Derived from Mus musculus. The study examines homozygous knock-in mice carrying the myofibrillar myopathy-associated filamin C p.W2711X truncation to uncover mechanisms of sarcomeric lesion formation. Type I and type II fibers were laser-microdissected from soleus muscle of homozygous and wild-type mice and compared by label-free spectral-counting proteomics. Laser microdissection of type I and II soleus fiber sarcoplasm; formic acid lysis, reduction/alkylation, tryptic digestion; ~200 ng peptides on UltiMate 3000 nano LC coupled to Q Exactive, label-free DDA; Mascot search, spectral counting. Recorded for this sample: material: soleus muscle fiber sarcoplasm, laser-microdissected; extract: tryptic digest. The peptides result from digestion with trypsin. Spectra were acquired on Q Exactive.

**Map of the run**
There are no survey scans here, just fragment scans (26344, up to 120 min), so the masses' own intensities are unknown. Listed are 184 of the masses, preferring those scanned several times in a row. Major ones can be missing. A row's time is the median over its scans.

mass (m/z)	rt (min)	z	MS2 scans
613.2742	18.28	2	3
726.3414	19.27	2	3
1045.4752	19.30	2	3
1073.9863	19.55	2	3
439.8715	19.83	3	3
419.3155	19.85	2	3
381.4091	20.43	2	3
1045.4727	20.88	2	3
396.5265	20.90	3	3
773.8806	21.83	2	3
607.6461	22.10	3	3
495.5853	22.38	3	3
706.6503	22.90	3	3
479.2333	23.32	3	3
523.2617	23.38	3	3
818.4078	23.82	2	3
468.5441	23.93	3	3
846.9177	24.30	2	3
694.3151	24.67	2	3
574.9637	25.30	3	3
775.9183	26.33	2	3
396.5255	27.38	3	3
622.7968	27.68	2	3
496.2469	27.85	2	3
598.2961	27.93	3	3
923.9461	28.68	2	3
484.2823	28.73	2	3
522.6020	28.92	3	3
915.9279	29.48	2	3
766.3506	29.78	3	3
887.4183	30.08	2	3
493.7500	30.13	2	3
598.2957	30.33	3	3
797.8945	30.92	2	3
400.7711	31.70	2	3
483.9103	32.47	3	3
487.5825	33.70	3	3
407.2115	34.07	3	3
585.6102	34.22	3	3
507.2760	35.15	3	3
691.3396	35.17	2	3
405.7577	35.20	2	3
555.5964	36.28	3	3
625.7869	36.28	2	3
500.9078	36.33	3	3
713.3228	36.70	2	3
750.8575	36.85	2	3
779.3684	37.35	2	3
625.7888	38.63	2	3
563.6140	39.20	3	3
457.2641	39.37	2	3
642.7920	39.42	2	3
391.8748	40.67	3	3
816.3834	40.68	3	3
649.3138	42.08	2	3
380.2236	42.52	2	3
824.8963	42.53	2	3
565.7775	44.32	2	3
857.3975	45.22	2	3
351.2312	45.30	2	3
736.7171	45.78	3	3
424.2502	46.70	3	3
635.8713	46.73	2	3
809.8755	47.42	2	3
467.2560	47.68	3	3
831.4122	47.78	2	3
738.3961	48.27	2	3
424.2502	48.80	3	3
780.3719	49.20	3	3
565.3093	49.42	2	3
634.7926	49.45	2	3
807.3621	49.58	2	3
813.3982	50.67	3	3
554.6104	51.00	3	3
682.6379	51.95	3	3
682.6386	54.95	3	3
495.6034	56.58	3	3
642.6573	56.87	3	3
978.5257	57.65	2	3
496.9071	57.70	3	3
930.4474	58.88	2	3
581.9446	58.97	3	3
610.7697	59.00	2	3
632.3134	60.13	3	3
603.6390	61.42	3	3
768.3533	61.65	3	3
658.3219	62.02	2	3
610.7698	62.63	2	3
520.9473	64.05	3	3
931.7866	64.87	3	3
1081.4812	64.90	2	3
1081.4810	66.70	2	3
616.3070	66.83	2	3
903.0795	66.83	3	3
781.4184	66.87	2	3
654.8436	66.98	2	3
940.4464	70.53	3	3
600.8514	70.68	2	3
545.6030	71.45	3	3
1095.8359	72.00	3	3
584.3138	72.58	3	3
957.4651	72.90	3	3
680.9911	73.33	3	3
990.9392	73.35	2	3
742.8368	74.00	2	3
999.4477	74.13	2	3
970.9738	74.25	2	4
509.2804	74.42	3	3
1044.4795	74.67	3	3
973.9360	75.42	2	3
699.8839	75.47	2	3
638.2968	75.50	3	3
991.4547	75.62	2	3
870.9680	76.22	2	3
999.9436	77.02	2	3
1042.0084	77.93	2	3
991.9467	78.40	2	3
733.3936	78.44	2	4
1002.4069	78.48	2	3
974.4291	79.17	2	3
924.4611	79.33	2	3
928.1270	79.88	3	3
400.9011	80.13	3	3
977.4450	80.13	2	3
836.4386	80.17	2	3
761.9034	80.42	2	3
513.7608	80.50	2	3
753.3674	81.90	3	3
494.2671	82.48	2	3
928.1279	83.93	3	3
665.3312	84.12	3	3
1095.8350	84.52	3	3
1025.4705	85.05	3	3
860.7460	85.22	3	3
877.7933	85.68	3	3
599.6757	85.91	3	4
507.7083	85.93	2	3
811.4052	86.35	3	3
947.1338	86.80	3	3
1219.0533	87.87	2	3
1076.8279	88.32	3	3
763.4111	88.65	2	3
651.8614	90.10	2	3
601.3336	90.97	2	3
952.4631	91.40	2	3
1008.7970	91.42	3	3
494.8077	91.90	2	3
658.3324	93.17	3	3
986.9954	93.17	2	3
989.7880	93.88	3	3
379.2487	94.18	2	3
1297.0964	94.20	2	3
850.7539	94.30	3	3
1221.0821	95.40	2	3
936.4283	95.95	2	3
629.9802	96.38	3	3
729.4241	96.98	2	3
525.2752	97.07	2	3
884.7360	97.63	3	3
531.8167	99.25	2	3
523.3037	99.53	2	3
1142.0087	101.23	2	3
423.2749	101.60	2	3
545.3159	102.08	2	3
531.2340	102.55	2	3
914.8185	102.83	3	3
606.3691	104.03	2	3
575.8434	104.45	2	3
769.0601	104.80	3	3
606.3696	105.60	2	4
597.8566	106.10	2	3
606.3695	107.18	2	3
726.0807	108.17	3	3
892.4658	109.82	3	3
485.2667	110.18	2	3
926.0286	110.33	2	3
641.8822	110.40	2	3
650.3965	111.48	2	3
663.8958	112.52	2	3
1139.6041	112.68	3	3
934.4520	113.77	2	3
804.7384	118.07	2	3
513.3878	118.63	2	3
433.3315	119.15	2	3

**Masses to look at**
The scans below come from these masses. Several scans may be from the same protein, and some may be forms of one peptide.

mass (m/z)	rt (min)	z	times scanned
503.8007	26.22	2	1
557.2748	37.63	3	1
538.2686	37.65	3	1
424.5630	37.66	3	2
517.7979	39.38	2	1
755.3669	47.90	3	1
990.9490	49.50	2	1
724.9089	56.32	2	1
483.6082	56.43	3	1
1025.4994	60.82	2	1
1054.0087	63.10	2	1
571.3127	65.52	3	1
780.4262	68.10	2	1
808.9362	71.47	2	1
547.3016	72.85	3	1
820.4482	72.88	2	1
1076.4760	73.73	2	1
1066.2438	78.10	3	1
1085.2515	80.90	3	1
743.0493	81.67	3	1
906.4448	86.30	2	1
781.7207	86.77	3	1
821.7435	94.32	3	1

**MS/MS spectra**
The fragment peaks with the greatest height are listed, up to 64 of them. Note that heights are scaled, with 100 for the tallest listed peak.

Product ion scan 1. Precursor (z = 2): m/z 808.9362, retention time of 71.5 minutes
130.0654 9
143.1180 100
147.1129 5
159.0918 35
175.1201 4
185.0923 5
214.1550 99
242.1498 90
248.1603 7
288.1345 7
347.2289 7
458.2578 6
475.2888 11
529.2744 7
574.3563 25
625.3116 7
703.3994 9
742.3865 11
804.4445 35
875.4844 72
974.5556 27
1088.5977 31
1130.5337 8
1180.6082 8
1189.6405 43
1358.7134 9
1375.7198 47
Assignments:
y1	147.1129
y2	248.1603
y3	347.2289
y4	475.2888
y5	574.3563
y6	703.3994
y7	804.4445
y8	875.4844
y9	974.5556
y10	1088.5977
y11	1189.6405
y12	1375.7198
b2	242.1498
b4	529.2744
b6	742.3865
y4-NH3	458.2578
b5-H2O	625.3116
a1	143.1180
a2	214.1550
int WT	288.1345
imm W	159.0918
Candidate peptides: {"[Carbamidomethyl]-LAWTNVATEVQVTK": 0.70}

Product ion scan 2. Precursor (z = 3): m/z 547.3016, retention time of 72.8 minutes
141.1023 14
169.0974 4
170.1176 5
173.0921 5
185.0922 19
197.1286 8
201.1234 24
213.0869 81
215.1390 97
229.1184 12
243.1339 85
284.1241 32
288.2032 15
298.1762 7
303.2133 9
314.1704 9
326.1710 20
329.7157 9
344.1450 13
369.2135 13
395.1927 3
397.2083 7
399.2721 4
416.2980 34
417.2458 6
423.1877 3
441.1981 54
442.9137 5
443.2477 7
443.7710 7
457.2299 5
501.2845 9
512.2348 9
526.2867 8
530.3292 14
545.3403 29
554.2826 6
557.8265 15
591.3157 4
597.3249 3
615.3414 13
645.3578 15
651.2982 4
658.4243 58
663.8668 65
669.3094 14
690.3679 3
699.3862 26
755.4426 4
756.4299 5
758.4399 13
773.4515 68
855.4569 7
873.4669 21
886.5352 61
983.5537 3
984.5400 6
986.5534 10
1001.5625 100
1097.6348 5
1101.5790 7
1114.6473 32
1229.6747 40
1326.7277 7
Assignments:
y2	303.2133
y3	416.2980
y4	545.3403
y5	658.4243
y5²⁺	329.7157
y6	773.4515
y7	886.5352
y7²⁺	443.7710
y8	1001.5625
y8²⁺	501.2845
y9	1114.6473
y9²⁺	557.8265
y10	1229.6747
y10²⁺	615.3414
y11	1326.7277
y11²⁺	663.8668
y11³⁺	442.9137
y12²⁺	699.3862
b2	243.1339
b3	314.1704
y3-NH3	399.2721
y6-H2O	755.4426
y6-NH3	756.4299
y8-H2O	983.5537
y8-NH3	984.5400
a2	215.1390
int AP-CO	141.1023
int AP	169.0974
int PD-CO	185.0922
int DI-CO	201.1234
int PD	213.0869
int DI	229.1184
int APD	284.1241
int PDI	326.1710
int DID	344.1450
int APDI	397.2083
int PDID	441.1981
int DIDL	457.2299
int PDIDL	554.2826
int PDIDLD	669.3094
y11³⁺+i	443.2477
Candidate peptides: {"LEAPDIDLDLELRK": 0.99}

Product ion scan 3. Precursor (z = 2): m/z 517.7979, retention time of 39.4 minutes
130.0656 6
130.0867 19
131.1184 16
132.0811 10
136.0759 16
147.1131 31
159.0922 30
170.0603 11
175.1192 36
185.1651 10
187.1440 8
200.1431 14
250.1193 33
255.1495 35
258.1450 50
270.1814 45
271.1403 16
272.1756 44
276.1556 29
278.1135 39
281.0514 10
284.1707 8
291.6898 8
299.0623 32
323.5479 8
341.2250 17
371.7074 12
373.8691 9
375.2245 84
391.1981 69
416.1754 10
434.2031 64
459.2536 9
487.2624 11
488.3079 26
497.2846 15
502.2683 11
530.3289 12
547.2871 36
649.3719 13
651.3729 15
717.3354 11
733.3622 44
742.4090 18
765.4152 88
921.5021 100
Assignments:
y1	147.1131
y2	276.1556
y3	375.2245
y4	488.3079
y5	651.3729
y6	765.4152
y7	921.5021
b2	270.1814
b4	547.2871
y1-NH3	130.0867
y2-H2O	258.1450
b6-NH3	742.4090
b6-NH3²⁺	371.7074
int NY-CO	250.1193
int K[Formyl]N	271.1403
int NY	278.1135
int NYI	391.1981
int K[Formyl]NY	434.2031
imm Y	136.0759
Candidate peptides: {"IK[Formyl]NYIVEK": 0.90}

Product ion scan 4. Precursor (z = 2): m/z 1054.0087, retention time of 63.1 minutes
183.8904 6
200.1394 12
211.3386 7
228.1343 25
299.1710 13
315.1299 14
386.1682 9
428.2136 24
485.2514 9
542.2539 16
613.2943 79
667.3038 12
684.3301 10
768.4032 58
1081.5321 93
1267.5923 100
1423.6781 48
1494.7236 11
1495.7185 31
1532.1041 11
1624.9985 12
Assignments:
y3	485.2514
y6	768.4032
y9	1081.5321
y11	1267.5923
y13	1423.6781
y14	1494.7236
b2	228.1343
b3	299.1710
b4	428.2136
b5	542.2539
b6	613.2943
b7	684.3301
b7-NH3	667.3038
a2	200.1394
int AEN	315.1299
int AAEN	386.1682
Candidate peptides: {"[Carbamidomethyl]-VAAENAAGVGEPSEPSVFYR": 0.75}

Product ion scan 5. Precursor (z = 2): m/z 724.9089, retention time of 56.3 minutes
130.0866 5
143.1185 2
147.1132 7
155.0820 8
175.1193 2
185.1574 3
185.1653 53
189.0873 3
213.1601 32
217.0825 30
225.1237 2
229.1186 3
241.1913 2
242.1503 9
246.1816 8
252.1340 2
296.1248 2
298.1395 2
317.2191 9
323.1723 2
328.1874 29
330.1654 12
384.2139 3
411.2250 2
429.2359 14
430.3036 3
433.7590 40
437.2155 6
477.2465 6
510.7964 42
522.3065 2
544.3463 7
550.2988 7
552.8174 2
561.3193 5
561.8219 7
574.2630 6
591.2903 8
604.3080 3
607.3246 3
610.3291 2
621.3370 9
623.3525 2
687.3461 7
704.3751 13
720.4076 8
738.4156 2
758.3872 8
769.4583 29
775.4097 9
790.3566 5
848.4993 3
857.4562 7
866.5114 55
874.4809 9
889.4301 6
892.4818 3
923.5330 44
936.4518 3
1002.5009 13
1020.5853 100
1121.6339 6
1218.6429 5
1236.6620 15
Assignments:
y1	147.1132
y2	246.1816
y3	317.2191
y4	430.3036
y5	544.3463
y7	769.4583
y8	866.5114
y8²⁺	433.7590
y9	923.5330
y10	1020.5853
y10²⁺	510.7964
y11	1121.6339
y11²⁺	561.3193
y12	1236.6620
b2	213.1601
b3	328.1874
b4	429.2359
y1-NH3	130.0866
y12-H2O	1218.6429
b4-H2O	411.2250
a2	185.1653
int PG	155.0820
int DT-CO	189.0873
int DT	217.0825
int LD	229.1186
int PGP	252.1340
int PPQ	323.1723
int LDT	330.1654
int PPQN	437.2155
int PGPPQ	477.2465
int PPQNL	550.2988
int PGPPQN	591.2903
int PPQNLA	621.3370
int PQNLAV	623.3525
y11²⁺+i	561.8219
Candidate peptides: {"VLDTPGPPQNLAVK": 0.99}

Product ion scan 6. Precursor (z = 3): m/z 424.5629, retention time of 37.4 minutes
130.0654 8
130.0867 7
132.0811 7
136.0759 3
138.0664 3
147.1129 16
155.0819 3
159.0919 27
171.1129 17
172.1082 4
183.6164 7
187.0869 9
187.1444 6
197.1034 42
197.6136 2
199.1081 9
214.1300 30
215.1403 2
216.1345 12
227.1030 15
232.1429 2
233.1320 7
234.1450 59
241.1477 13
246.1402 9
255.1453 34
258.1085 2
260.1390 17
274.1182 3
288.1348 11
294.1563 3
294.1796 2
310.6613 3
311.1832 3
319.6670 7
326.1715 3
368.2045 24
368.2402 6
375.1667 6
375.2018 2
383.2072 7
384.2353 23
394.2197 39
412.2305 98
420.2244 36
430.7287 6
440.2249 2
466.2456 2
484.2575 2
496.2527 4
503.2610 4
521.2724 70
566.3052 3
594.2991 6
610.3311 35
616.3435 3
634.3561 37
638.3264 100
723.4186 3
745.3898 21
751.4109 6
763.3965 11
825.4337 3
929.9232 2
Assignments:
y1	147.1129
y2	234.1450
y3	420.2244
y4	521.2724
y5	634.3561
y6	763.3965
y7²⁺	430.7287
b2	214.1300
b3	311.1832
b4	412.2305
b5²⁺	255.1453
b6	638.3264
b6²⁺	319.6670
b7	751.4109
y1-NH3	130.0867
y2-H2O	216.1345
y4-H2O	503.2610
y5-H2O	616.3435
y6-H2O	745.3898
b2-NH3	197.1034
b3-NH3	294.1563
b4-H2O	394.2197
b4-H2O²⁺	197.6136
b5-H2O²⁺	246.1402
b6-H2O²⁺	310.6613
a4	384.2353
a6	610.3311
a7	723.4186
int PT-CO	171.1129
int IT-CO	187.1444
int PT	199.1081
int IT	215.1403
int PE	227.1030
int TW-CO	260.1390
int WS	274.1182
int TW	288.1348
int TWS	375.1667
imm W	159.0919
Candidate peptides: {"GRPTPEITWSK": 0.99}

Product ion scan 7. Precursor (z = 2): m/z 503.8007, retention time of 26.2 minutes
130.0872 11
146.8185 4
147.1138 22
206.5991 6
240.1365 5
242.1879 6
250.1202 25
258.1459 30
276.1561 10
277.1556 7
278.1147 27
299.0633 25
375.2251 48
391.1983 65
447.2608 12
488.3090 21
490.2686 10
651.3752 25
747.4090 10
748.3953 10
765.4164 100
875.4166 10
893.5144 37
Against scan 3, the neutral mass is about 27.99 Da lighter. Recurring here: that scan's y1, y2, y3, y4, y5 and y6. Shifted by that mass: that scan's b2 to 242.1879, y7 to 893.5144.
Assignments:
y1	147.1138
y2	276.1561
y3	375.2251
y4	488.3090
y5	651.3752
y6	765.4164
y7	893.5144
y7²⁺	447.2608
b2	242.1879
y1-NH3	130.0872
y2-H2O	258.1459
y6-H2O	747.4090
y6-NH3	748.3953
int NY-CO	250.1202
int YI	277.1556
int NY	278.1147
int NYI	391.1983
int NYIV	490.2686
Candidate peptides: {"IKNYIVEK": 0.99}

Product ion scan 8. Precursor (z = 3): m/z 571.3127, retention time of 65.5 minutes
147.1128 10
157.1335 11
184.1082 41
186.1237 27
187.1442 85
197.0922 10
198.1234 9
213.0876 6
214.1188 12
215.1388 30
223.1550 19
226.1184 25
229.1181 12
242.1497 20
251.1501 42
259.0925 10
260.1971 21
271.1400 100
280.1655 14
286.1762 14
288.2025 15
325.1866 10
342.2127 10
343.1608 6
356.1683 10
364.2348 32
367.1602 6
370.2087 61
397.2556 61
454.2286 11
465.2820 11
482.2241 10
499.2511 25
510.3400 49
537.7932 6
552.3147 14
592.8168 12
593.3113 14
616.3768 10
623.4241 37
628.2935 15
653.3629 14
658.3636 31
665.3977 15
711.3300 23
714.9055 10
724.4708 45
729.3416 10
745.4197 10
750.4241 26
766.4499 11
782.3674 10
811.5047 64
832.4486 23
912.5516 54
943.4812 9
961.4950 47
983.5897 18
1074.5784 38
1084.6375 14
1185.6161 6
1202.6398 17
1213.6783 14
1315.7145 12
Assignments:
y1	147.1128
y2	260.1971
y3	397.2556
y4	510.3400
y5	623.4241
y6	724.4708
y7	811.5047
y8	912.5516
y9	983.5897
y10	1084.6375
y11	1213.6783
b2	271.1400
b3	370.2087
b4	499.2511
b5	628.2935
b6	729.3416
b4-NH3	482.2241
b6-H2O	711.3300
b7-H2O	782.3674
a3	342.2127
int NV-CO	186.1237
int TI-CO	187.1442
int NV	214.1188
int TI	215.1388
int LH-CO	223.1550
int VE	229.1181
int LH	251.1501
int EE	259.0925
int NVE	343.1608
int ILH	364.2348
int TILH	465.2820
Candidate peptides: {"[Carbamidomethyl]-VNVEETATSTILHIK": 0.75}

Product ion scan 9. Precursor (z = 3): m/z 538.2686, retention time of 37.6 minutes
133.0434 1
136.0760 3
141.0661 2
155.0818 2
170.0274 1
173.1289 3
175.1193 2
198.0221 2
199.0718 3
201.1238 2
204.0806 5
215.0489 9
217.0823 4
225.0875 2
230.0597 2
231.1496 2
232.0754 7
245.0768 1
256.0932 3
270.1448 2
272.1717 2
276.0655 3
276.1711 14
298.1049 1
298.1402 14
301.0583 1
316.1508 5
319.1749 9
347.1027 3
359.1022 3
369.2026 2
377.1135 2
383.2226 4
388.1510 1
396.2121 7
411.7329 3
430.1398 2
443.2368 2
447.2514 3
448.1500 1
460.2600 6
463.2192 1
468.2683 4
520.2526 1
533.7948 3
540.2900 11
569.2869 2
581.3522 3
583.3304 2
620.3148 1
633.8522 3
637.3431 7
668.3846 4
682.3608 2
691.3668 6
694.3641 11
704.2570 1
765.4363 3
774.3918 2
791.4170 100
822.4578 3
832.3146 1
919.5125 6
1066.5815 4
Assignments:
y1	175.1193
y2	272.1717
y4	443.2368
y5	540.2900
y6	637.3431
y6²⁺	319.1749
y7	694.3641
y8	791.4170
y8²⁺	396.2121
y9	919.5125
y9²⁺	460.2600
y10	1066.5815
y10²⁺	533.7948
y11²⁺	583.3304
y12²⁺	633.8522
y13²⁺	691.3668
b2	232.0754
b3	347.1027
b4	448.1500
y6-NH3	620.3148
y8-NH3	774.3918
y13-H2O²⁺	682.3608
b4-H2O	430.1398
a2	204.0806
int PG	155.0818
int TV-CO	173.1289
int DT-H2O	199.0718
int TV	201.1238
int DT	217.0823
int C[Carbamidomethyl]D	276.0655
int FK	276.1711
int DTV-H2O	298.1402
int DTV	316.1508
int C[Carbamidomethyl]DT-H2O	359.1022
int C[Carbamidomethyl]DT	377.1135
int DTVF	463.2192
int PGPPGN	520.2526
imm C(cam)	133.0434
Candidate peptides: {"AC[Carbamidomethyl]DTVFKPGPPGNPR": 0.99}

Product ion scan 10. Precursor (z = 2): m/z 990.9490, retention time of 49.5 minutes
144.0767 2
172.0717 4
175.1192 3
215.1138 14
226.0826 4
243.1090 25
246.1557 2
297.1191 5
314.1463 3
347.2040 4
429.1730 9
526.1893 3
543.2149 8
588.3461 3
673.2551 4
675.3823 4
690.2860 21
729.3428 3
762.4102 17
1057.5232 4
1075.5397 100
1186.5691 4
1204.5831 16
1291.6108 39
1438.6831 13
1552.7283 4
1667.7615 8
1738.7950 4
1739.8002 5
Assignments:
y1	175.1192
y2	246.1557
y3	347.2040
y6	588.3461
y7	675.3823
y8	762.4102
y11	1075.5397
y12	1204.5831
y13	1291.6108
y14	1438.6831
y15	1552.7283
y16	1667.7615
y17	1738.7950
b1	172.0717
b2	243.1090
b3	314.1463
b4	429.1730
b5	543.2149
b6	690.2860
y11-H2O	1057.5232
y12-H2O	1186.5691
b2-NH3	226.0826
b3-NH3	297.1191
b5-NH3	526.1893
b6-NH3	673.2551
a1	144.0767
a2	215.1138
y17+i	1739.8002
Candidate peptides: {"[Carbamidomethyl]-NAADNFSEPSESSGAITAR": 0.70}

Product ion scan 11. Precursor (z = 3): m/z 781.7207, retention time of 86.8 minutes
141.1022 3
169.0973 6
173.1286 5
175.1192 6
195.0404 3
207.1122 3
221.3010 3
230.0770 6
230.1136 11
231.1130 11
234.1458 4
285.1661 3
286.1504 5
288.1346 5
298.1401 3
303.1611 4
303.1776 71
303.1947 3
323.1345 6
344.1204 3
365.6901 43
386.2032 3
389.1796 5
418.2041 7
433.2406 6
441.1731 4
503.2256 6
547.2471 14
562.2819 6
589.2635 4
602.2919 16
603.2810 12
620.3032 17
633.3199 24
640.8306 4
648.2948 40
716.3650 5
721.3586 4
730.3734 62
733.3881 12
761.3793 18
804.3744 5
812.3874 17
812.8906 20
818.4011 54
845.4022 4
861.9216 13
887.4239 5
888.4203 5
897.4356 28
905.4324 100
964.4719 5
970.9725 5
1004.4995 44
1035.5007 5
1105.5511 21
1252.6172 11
Assignments:
y1	175.1192
y2	303.1776
y3	418.2041
y4	547.2471
y5	648.2948
y6	761.3793
y7	818.4011
y8	905.4324
y9	1004.4995
y10	1105.5511
y11	1252.6172
b6	620.3032
b7	733.3881
y2-H2O	285.1661
y2-NH3	286.1504
y8-H2O	887.4239
b3-H2O	288.1346
b4-H2O	389.1796
b5-H2O	503.2256
b6-H2O	602.2919
b6-NH3	603.2810
b7-NH3	716.3650
b8-NH3	845.4022
int TQ	230.1136
y8-H2O+i	888.4203
Candidate peptides: {"ASFTNVIETQFTVSGLTEDQR": 0.99}

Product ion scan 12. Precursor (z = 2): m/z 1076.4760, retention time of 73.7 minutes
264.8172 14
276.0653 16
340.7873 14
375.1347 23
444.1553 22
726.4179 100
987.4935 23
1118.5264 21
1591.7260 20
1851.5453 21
Assignments:
y7	726.4179
y9	987.4935
y10	1118.5264
y14	1591.7260
b2	276.0653
b3	375.1347
b4-H2O	444.1553
Candidate peptides: {"C[Carbamidomethyl]DVSVGEWTMC[Carbamidomethyl]TPPTGINK": 0.90}

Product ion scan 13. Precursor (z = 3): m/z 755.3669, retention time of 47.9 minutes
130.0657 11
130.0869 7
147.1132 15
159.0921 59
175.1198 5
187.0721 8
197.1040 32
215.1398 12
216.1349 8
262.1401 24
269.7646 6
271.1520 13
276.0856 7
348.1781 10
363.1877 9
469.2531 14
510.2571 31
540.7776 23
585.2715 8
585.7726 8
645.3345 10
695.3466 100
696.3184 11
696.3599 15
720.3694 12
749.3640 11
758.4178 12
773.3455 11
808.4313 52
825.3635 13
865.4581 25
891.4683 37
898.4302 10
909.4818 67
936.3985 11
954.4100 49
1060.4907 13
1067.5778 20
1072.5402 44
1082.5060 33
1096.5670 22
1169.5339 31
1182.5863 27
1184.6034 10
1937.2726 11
Assignments:
y1	147.1132
y2	262.1401
y3	363.1877
y4	510.2571
y6	696.3184
y7	825.3635
y8	954.4100
y9	1082.5060
y10	1169.5339
y10²⁺	585.2715
y15²⁺	898.4302
b2	271.1520
b4	469.2531
b6	695.3466
b6²⁺	348.1781
b7	808.4313
b8	909.4818
b10	1182.5863
b12²⁺	720.3694
y1-NH3	130.0869
y8-H2O	936.3985
b8-H2O	891.4683
p-H2O³⁺	749.3640
int EG	187.0721
int IT	215.1398
int SK	216.1349
imm W	159.0921
y10²⁺+i	585.7726
Candidate peptides: {"[Carbamidomethyl]-GRPTPEITWSKEEGEFTDK": 0.75}

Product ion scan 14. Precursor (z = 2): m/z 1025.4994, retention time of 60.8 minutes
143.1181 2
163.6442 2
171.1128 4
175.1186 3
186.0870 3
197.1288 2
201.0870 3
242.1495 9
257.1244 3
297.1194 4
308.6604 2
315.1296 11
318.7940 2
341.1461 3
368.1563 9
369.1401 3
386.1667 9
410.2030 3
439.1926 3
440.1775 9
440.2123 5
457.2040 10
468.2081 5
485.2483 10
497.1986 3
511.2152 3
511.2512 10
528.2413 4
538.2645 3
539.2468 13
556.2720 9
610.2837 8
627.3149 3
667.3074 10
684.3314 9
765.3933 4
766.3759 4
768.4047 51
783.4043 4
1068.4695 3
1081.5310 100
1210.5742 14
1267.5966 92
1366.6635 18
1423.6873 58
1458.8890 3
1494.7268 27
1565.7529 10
Assignments:
y1	175.1186
y3	485.2483
y6	768.4047
y9	1081.5310
y10	1210.5742
y11	1267.5966
y12	1366.6635
y13	1423.6873
y14	1494.7268
b2	171.1128
b3	242.1495
b6	556.2720
b7	627.3149
b8	684.3314
b9	783.4043
b17	1565.7529
b5-NH3	468.2081
b6-H2O	538.2645
b6-NH3	539.2468
b7-NH3	610.2837
b8-NH3	667.3074
b9-H2O	765.3933
b9-NH3	766.3759
a2	143.1181
int NA	186.0870
int AE	201.0870
int NAA	257.1244
int AEN-H2O	297.1194
int AEN	315.1296
int AAEN	386.1667
Candidate peptides: {"VAAENAAGVGEPSEPSVFYR": 0.99}

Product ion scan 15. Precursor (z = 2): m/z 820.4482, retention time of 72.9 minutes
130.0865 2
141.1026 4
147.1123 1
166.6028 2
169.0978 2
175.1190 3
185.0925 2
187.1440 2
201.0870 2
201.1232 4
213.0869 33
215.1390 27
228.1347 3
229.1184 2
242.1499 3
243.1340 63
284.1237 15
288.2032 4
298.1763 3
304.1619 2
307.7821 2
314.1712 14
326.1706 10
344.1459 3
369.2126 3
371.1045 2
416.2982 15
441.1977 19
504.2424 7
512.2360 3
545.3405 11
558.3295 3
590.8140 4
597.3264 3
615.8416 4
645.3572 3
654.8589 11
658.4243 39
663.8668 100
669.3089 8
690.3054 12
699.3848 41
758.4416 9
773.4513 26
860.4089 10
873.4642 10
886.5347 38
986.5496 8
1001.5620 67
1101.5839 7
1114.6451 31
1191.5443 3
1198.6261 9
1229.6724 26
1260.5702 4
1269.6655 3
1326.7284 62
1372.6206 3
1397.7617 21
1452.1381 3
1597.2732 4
Same neutral mass as scan 2, at another charge and at about the same time. The peaks in common include that scan's y6, y7, y8, y9, y10, y11, y11²⁺ and y12²⁺.
Assignments:
y1	147.1123
y3	416.2982
y4	545.3405
y5	658.4243
y6	773.4513
y7	886.5347
y8	1001.5620
y9	1114.6451
y10	1229.6724
y11	1326.7284
y11²⁺	663.8668
y12	1397.7617
y12²⁺	699.3848
b2	243.1340
b3	314.1712
y1-NH3	130.0865
y11-H2O²⁺	654.8589
a2	215.1390
int AP-CO	141.1026
int AP	169.0978
int PD-CO	185.0925
int EA	201.0870
int DI-CO	201.1232
int PD	213.0869
int DI	229.1184
int APD	284.1237
int PDI	326.1706
int DID	344.1459
int PDID	441.1977
int PDIDLD	669.3089
Candidate peptides: {"LEAPDIDLDLELRK": 0.99}

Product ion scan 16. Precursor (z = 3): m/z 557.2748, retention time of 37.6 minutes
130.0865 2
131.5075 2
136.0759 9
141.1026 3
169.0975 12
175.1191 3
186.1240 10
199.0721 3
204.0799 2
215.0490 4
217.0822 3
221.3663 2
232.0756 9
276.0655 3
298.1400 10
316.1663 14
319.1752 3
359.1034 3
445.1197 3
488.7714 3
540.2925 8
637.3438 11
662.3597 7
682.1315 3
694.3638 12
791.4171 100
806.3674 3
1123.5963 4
Relative to scan 9, the neutral mass is about 57.02 Da heavier. The peaks in common include that scan's b2, y1, y5, y6, y6²⁺, y7 and y8. Shifted by that mass, divided by the ion's charge: that scan's y9²⁺ to 488.7714, y10 to 1123.5963, y12²⁺ to 662.3597.
Assignments:
y1	175.1191
y5	540.2925
y6	637.3438
y6²⁺	319.1752
y7	694.3638
y8	791.4171
y9²⁺	488.7714
y10	1123.5963
y12²⁺	662.3597
b2	232.0756
a2	204.0799
int DT-H2O	199.0721
int DT	217.0822
int C[Carbamidomethyl]D	276.0655
Candidate peptides: {"AC[Carbamidomethyl]DTVFK[Carbamidomethyl]PGPPGNPR": 0.90}

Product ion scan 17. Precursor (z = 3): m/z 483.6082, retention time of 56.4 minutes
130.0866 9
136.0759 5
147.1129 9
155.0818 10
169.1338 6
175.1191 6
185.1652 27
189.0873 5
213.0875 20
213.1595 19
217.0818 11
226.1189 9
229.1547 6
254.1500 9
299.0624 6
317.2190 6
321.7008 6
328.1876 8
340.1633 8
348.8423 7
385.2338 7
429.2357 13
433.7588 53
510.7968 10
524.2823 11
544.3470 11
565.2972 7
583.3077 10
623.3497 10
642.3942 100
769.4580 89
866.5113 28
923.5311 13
Same neutral mass as scan 5, in a different charge state and at about the same time. Recurring here: scan 5's y1, y3, y5, y7, y8, y8²⁺, y9 and y10²⁺.
Assignments:
y1	147.1129
y3	317.2190
y5	544.3470
y7	769.4580
y7²⁺	385.2338
y8	866.5113
y8²⁺	433.7588
y9	923.5311
y10²⁺	510.7968
b2	213.1595
b3	328.1876
b4	429.2357
b6	583.3077
y1-NH3	130.0866
y2-NH3	229.1547
b6-H2O	565.2972
a2	185.1652
int PG	155.0818
int DT-CO	189.0873
int DT	217.0818
int PQ	226.1189
int PQN	340.1633
int PQNLA	524.2823
int PQNLAV	623.3497
Candidate peptides: {"VLDTPGPPQNLAVK": 0.99}

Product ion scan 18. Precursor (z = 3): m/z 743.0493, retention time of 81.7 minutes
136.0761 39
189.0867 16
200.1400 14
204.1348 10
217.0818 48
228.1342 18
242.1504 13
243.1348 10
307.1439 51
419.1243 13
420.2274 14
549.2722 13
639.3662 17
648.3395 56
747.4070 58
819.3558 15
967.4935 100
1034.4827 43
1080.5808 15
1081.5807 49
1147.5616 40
Assignments:
y2	307.1439
y3	420.2274
y4	549.2722
y5	648.3395
y6	747.4070
y8	967.4935
y9	1080.5808
b10	1034.4827
b11	1147.5616
int SE-CO	189.0867
int SE	217.0818
int EI	243.1348
imm Y	136.0761
Candidate peptides: {"SKPIYDGGSEILGYVVEIC[Carbamidomethyl]K": 0.90}

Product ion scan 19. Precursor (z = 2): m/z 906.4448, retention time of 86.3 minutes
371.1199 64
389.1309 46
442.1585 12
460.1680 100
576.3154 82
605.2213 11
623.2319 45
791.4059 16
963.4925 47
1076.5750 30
Assignments:
y6	576.3154
y8	791.4059
y10	963.4925
y11	1076.5750
b4	389.1309
b5	460.1680
b6	623.2319
b4-H2O	371.1199
b5-H2O	442.1585
b6-H2O	605.2213
Candidate peptides: {"[Formyl]-TDSGAYILTATNPGGFAK": 0.40}

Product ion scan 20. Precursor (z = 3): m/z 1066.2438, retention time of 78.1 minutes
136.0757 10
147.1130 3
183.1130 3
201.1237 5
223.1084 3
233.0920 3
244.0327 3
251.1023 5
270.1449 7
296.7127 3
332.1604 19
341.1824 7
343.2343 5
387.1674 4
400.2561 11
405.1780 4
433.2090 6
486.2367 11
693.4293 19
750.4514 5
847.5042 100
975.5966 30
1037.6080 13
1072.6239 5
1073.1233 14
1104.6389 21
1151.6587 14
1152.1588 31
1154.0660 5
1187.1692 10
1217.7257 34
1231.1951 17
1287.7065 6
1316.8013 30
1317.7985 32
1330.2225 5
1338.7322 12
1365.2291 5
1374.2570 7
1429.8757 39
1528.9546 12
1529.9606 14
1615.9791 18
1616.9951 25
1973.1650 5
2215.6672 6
Assignments:
y1	147.1130
y3	343.2343
y4	400.2561
y7	693.4293
y8	750.4514
y9	847.5042
y10	975.5966
y11	1104.6389
y12	1217.7257
y13	1316.8013
y14	1429.8757
y15	1528.9546
y16	1615.9791
y21²⁺	1072.6239
y23²⁺	1151.6587
y24²⁺	1187.1692
y26²⁺	1287.7065
b2	251.1023
y28-NH3²⁺	1365.2291
b2-H2O	233.0920
b3-H2O	332.1604
b4-H2O	433.2090
a2	223.1084
int VT-H2O	183.1130
int VT	201.1237
imm Y	136.0757
y23²⁺+i	1152.1588
y13+i	1317.7985
y15+i	1529.9606
y16+i	1616.9951
Candidate peptides: {"YSVTATNSAGTATENLSVIVLEKPGPPVGPVK": 0.99}

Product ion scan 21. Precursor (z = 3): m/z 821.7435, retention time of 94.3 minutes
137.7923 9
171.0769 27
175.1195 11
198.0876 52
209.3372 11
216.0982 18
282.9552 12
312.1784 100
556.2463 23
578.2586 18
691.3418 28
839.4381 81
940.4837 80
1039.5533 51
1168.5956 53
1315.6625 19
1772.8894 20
Assignments:
y1	175.1195
y2	312.1784
y4	556.2463
y7	839.4381
y8	940.4837
y9	1039.5533
y10	1168.5956
y11	1315.6625
y15	1772.8894
b2	216.0982
b5	578.2586
b6	691.3418
b2-H2O	198.0876
Candidate peptides: {"[Carbamidomethyl]-ASFTNIIDTQFEVTGLLEDHR": 0.75}

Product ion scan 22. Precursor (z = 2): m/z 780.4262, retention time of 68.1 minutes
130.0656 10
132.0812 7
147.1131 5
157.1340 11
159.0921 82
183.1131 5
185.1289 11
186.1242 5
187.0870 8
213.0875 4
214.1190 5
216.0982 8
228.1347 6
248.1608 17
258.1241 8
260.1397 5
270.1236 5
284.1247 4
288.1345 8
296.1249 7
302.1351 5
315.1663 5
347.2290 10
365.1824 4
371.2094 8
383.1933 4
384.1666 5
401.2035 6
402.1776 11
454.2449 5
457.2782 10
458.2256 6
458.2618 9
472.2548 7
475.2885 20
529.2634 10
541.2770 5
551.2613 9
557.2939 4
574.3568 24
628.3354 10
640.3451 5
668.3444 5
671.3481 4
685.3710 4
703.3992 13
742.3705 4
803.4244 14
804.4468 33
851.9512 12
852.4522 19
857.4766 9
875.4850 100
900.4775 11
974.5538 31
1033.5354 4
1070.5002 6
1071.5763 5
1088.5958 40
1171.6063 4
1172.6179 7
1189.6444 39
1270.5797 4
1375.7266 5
Assignments:
y1	147.1131
y2	248.1608
y3	347.2290
y4	475.2885
y5	574.3568
y6	703.3992
y7	804.4468
y8	875.4850
y9	974.5538
y10	1088.5958
y11	1189.6444
y12	1375.7266
b2	185.1289
b3	371.2094
b4	472.2548
b6	685.3710
y4-H2O	457.2782
y4-NH3	458.2618
y8-H2O	857.4766
y10-NH3	1071.5763
y11-NH3	1172.6179
b4-H2O	454.2449
b6-NH3	668.3444
a2	157.1340
int NV-CO	186.1242
int NV	214.1190
int TN	216.0982
int VQ	228.1347
int AW	258.1241
int WT-CO	260.1397
int WT-H2O	270.1236
int ATE-H2O	284.1247
int WT	288.1345
int ATE	302.1351
int TNV	315.1663
int WTN-H2O	384.1666
int VATE	401.2035
int WTN	402.1776
int TEVQ	458.2256
imm W	159.0921
Candidate peptides: {"LAWTNVATEVQVTK": 0.99}

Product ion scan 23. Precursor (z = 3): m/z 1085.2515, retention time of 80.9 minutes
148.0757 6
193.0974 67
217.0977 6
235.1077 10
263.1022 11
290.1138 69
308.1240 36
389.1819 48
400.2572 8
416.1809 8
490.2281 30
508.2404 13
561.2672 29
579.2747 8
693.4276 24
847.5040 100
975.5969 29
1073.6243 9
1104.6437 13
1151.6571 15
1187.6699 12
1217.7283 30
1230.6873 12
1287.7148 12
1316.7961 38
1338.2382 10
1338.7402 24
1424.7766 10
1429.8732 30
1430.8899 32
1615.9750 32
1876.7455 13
Assignments:
y4	400.2572
y7	693.4276
y9	847.5040
y10	975.5969
y11	1104.6437
y12	1217.7283
y13	1316.7961
y14	1429.8732
y16	1615.9750
y23²⁺	1151.6571
y25²⁺	1230.6873
y26²⁺	1287.7148
y27²⁺	1338.2382
b2	308.1240
b4	508.2404
b5	579.2747
b2-H2O	290.1138
b3-H2O	389.1819
b4-H2O	490.2281
b5-H2O	561.2672
a1	193.0974
int ATEN	416.1809
y27²⁺+i	1338.7402
Candidate peptides: {"[Carbamidomethyl]-YSVTATNSAGTATENLSVIVLEKPGPPVGPVK": 0.40}

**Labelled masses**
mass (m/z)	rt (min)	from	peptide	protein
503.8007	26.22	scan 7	IKNYIVEK	Ttn
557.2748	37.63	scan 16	AC[Carbamidomethyl]DTVFK[Carbamidomethyl]PGPPGNPR	Ttn
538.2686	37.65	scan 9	AC[Carbamidomethyl]DTVFKPGPPGNPR	Ttn
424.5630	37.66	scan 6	GRPTPEITWSK	Ttn
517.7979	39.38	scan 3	IK[Formyl]NYIVEK	Ttn
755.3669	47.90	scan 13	[Carbamidomethyl]-GRPTPEITWSKEEGEFTDK (uncertain)	Ttn, if the peptide is right
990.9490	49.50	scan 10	[Carbamidomethyl]-NAADNFSEPSESSGAITAR (uncertain)	Ttn, if the peptide is right
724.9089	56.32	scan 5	VLDTPGPPQNLAVK	Ttn
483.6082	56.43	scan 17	VLDTPGPPQNLAVK	Ttn
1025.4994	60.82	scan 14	VAAENAAGVGEPSEPSVFYR	Ttn
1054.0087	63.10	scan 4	[Carbamidomethyl]-VAAENAAGVGEPSEPSVFYR (uncertain)	Ttn, if the peptide is right
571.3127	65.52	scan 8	[Carbamidomethyl]-VNVEETATSTILHIK (uncertain)	Ttn, if the peptide is right
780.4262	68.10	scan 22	LAWTNVATEVQVTK	Ttn
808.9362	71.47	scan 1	[Carbamidomethyl]-LAWTNVATEVQVTK (uncertain)	Ttn, if the peptide is right
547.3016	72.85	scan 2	LEAPDIDLDLELRK	Ttn
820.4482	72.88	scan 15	LEAPDIDLDLELRK	Ttn
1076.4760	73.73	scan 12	C[Carbamidomethyl]DVSVGEWTMC[Carbamidomethyl]TPPTGINK	Ttn
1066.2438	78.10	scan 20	YSVTATNSAGTATENLSVIVLEKPGPPVGPVK	Ttn
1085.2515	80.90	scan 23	[Carbamidomethyl]-YSVTATNSAGTATENLSVIVLEKPGPPVGPVK (only a guess)	Ttn, if the peptide is right
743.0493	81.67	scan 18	SKPIYDGGSEILGYVVEIC[Carbamidomethyl]K	Ttn
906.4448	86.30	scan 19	[Formyl]-TDSGAYILTATNPGGFAK (only a guess)	Ttn, if the peptide is right
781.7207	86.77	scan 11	ASFTNVIETQFTVSGLTEDQR	Ttn
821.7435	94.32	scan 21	[Carbamidomethyl]-ASFTNIIDTQFEVTGLLEDHR (uncertain)	Ttn, if the peptide is right

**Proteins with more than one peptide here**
- Scans 2, 3, 5, 6, 7, 9, 11, 12, 14, 15, 16, 17, 18, 20 and 22: 11 peptides of Titin (Ttn, A2ASS6). These scans cover residues 23389-23402, 23538-23552, 23772-23779, 24666-24684, 24726-24739, 25359-25379, 25730-25749, 25839-25849, 25901-25914, 26171-26202 and 26765-26784 of its 35213 residues. Scans 1, 4, 8, 10, 13, 19, 21 and 23 may belong here too.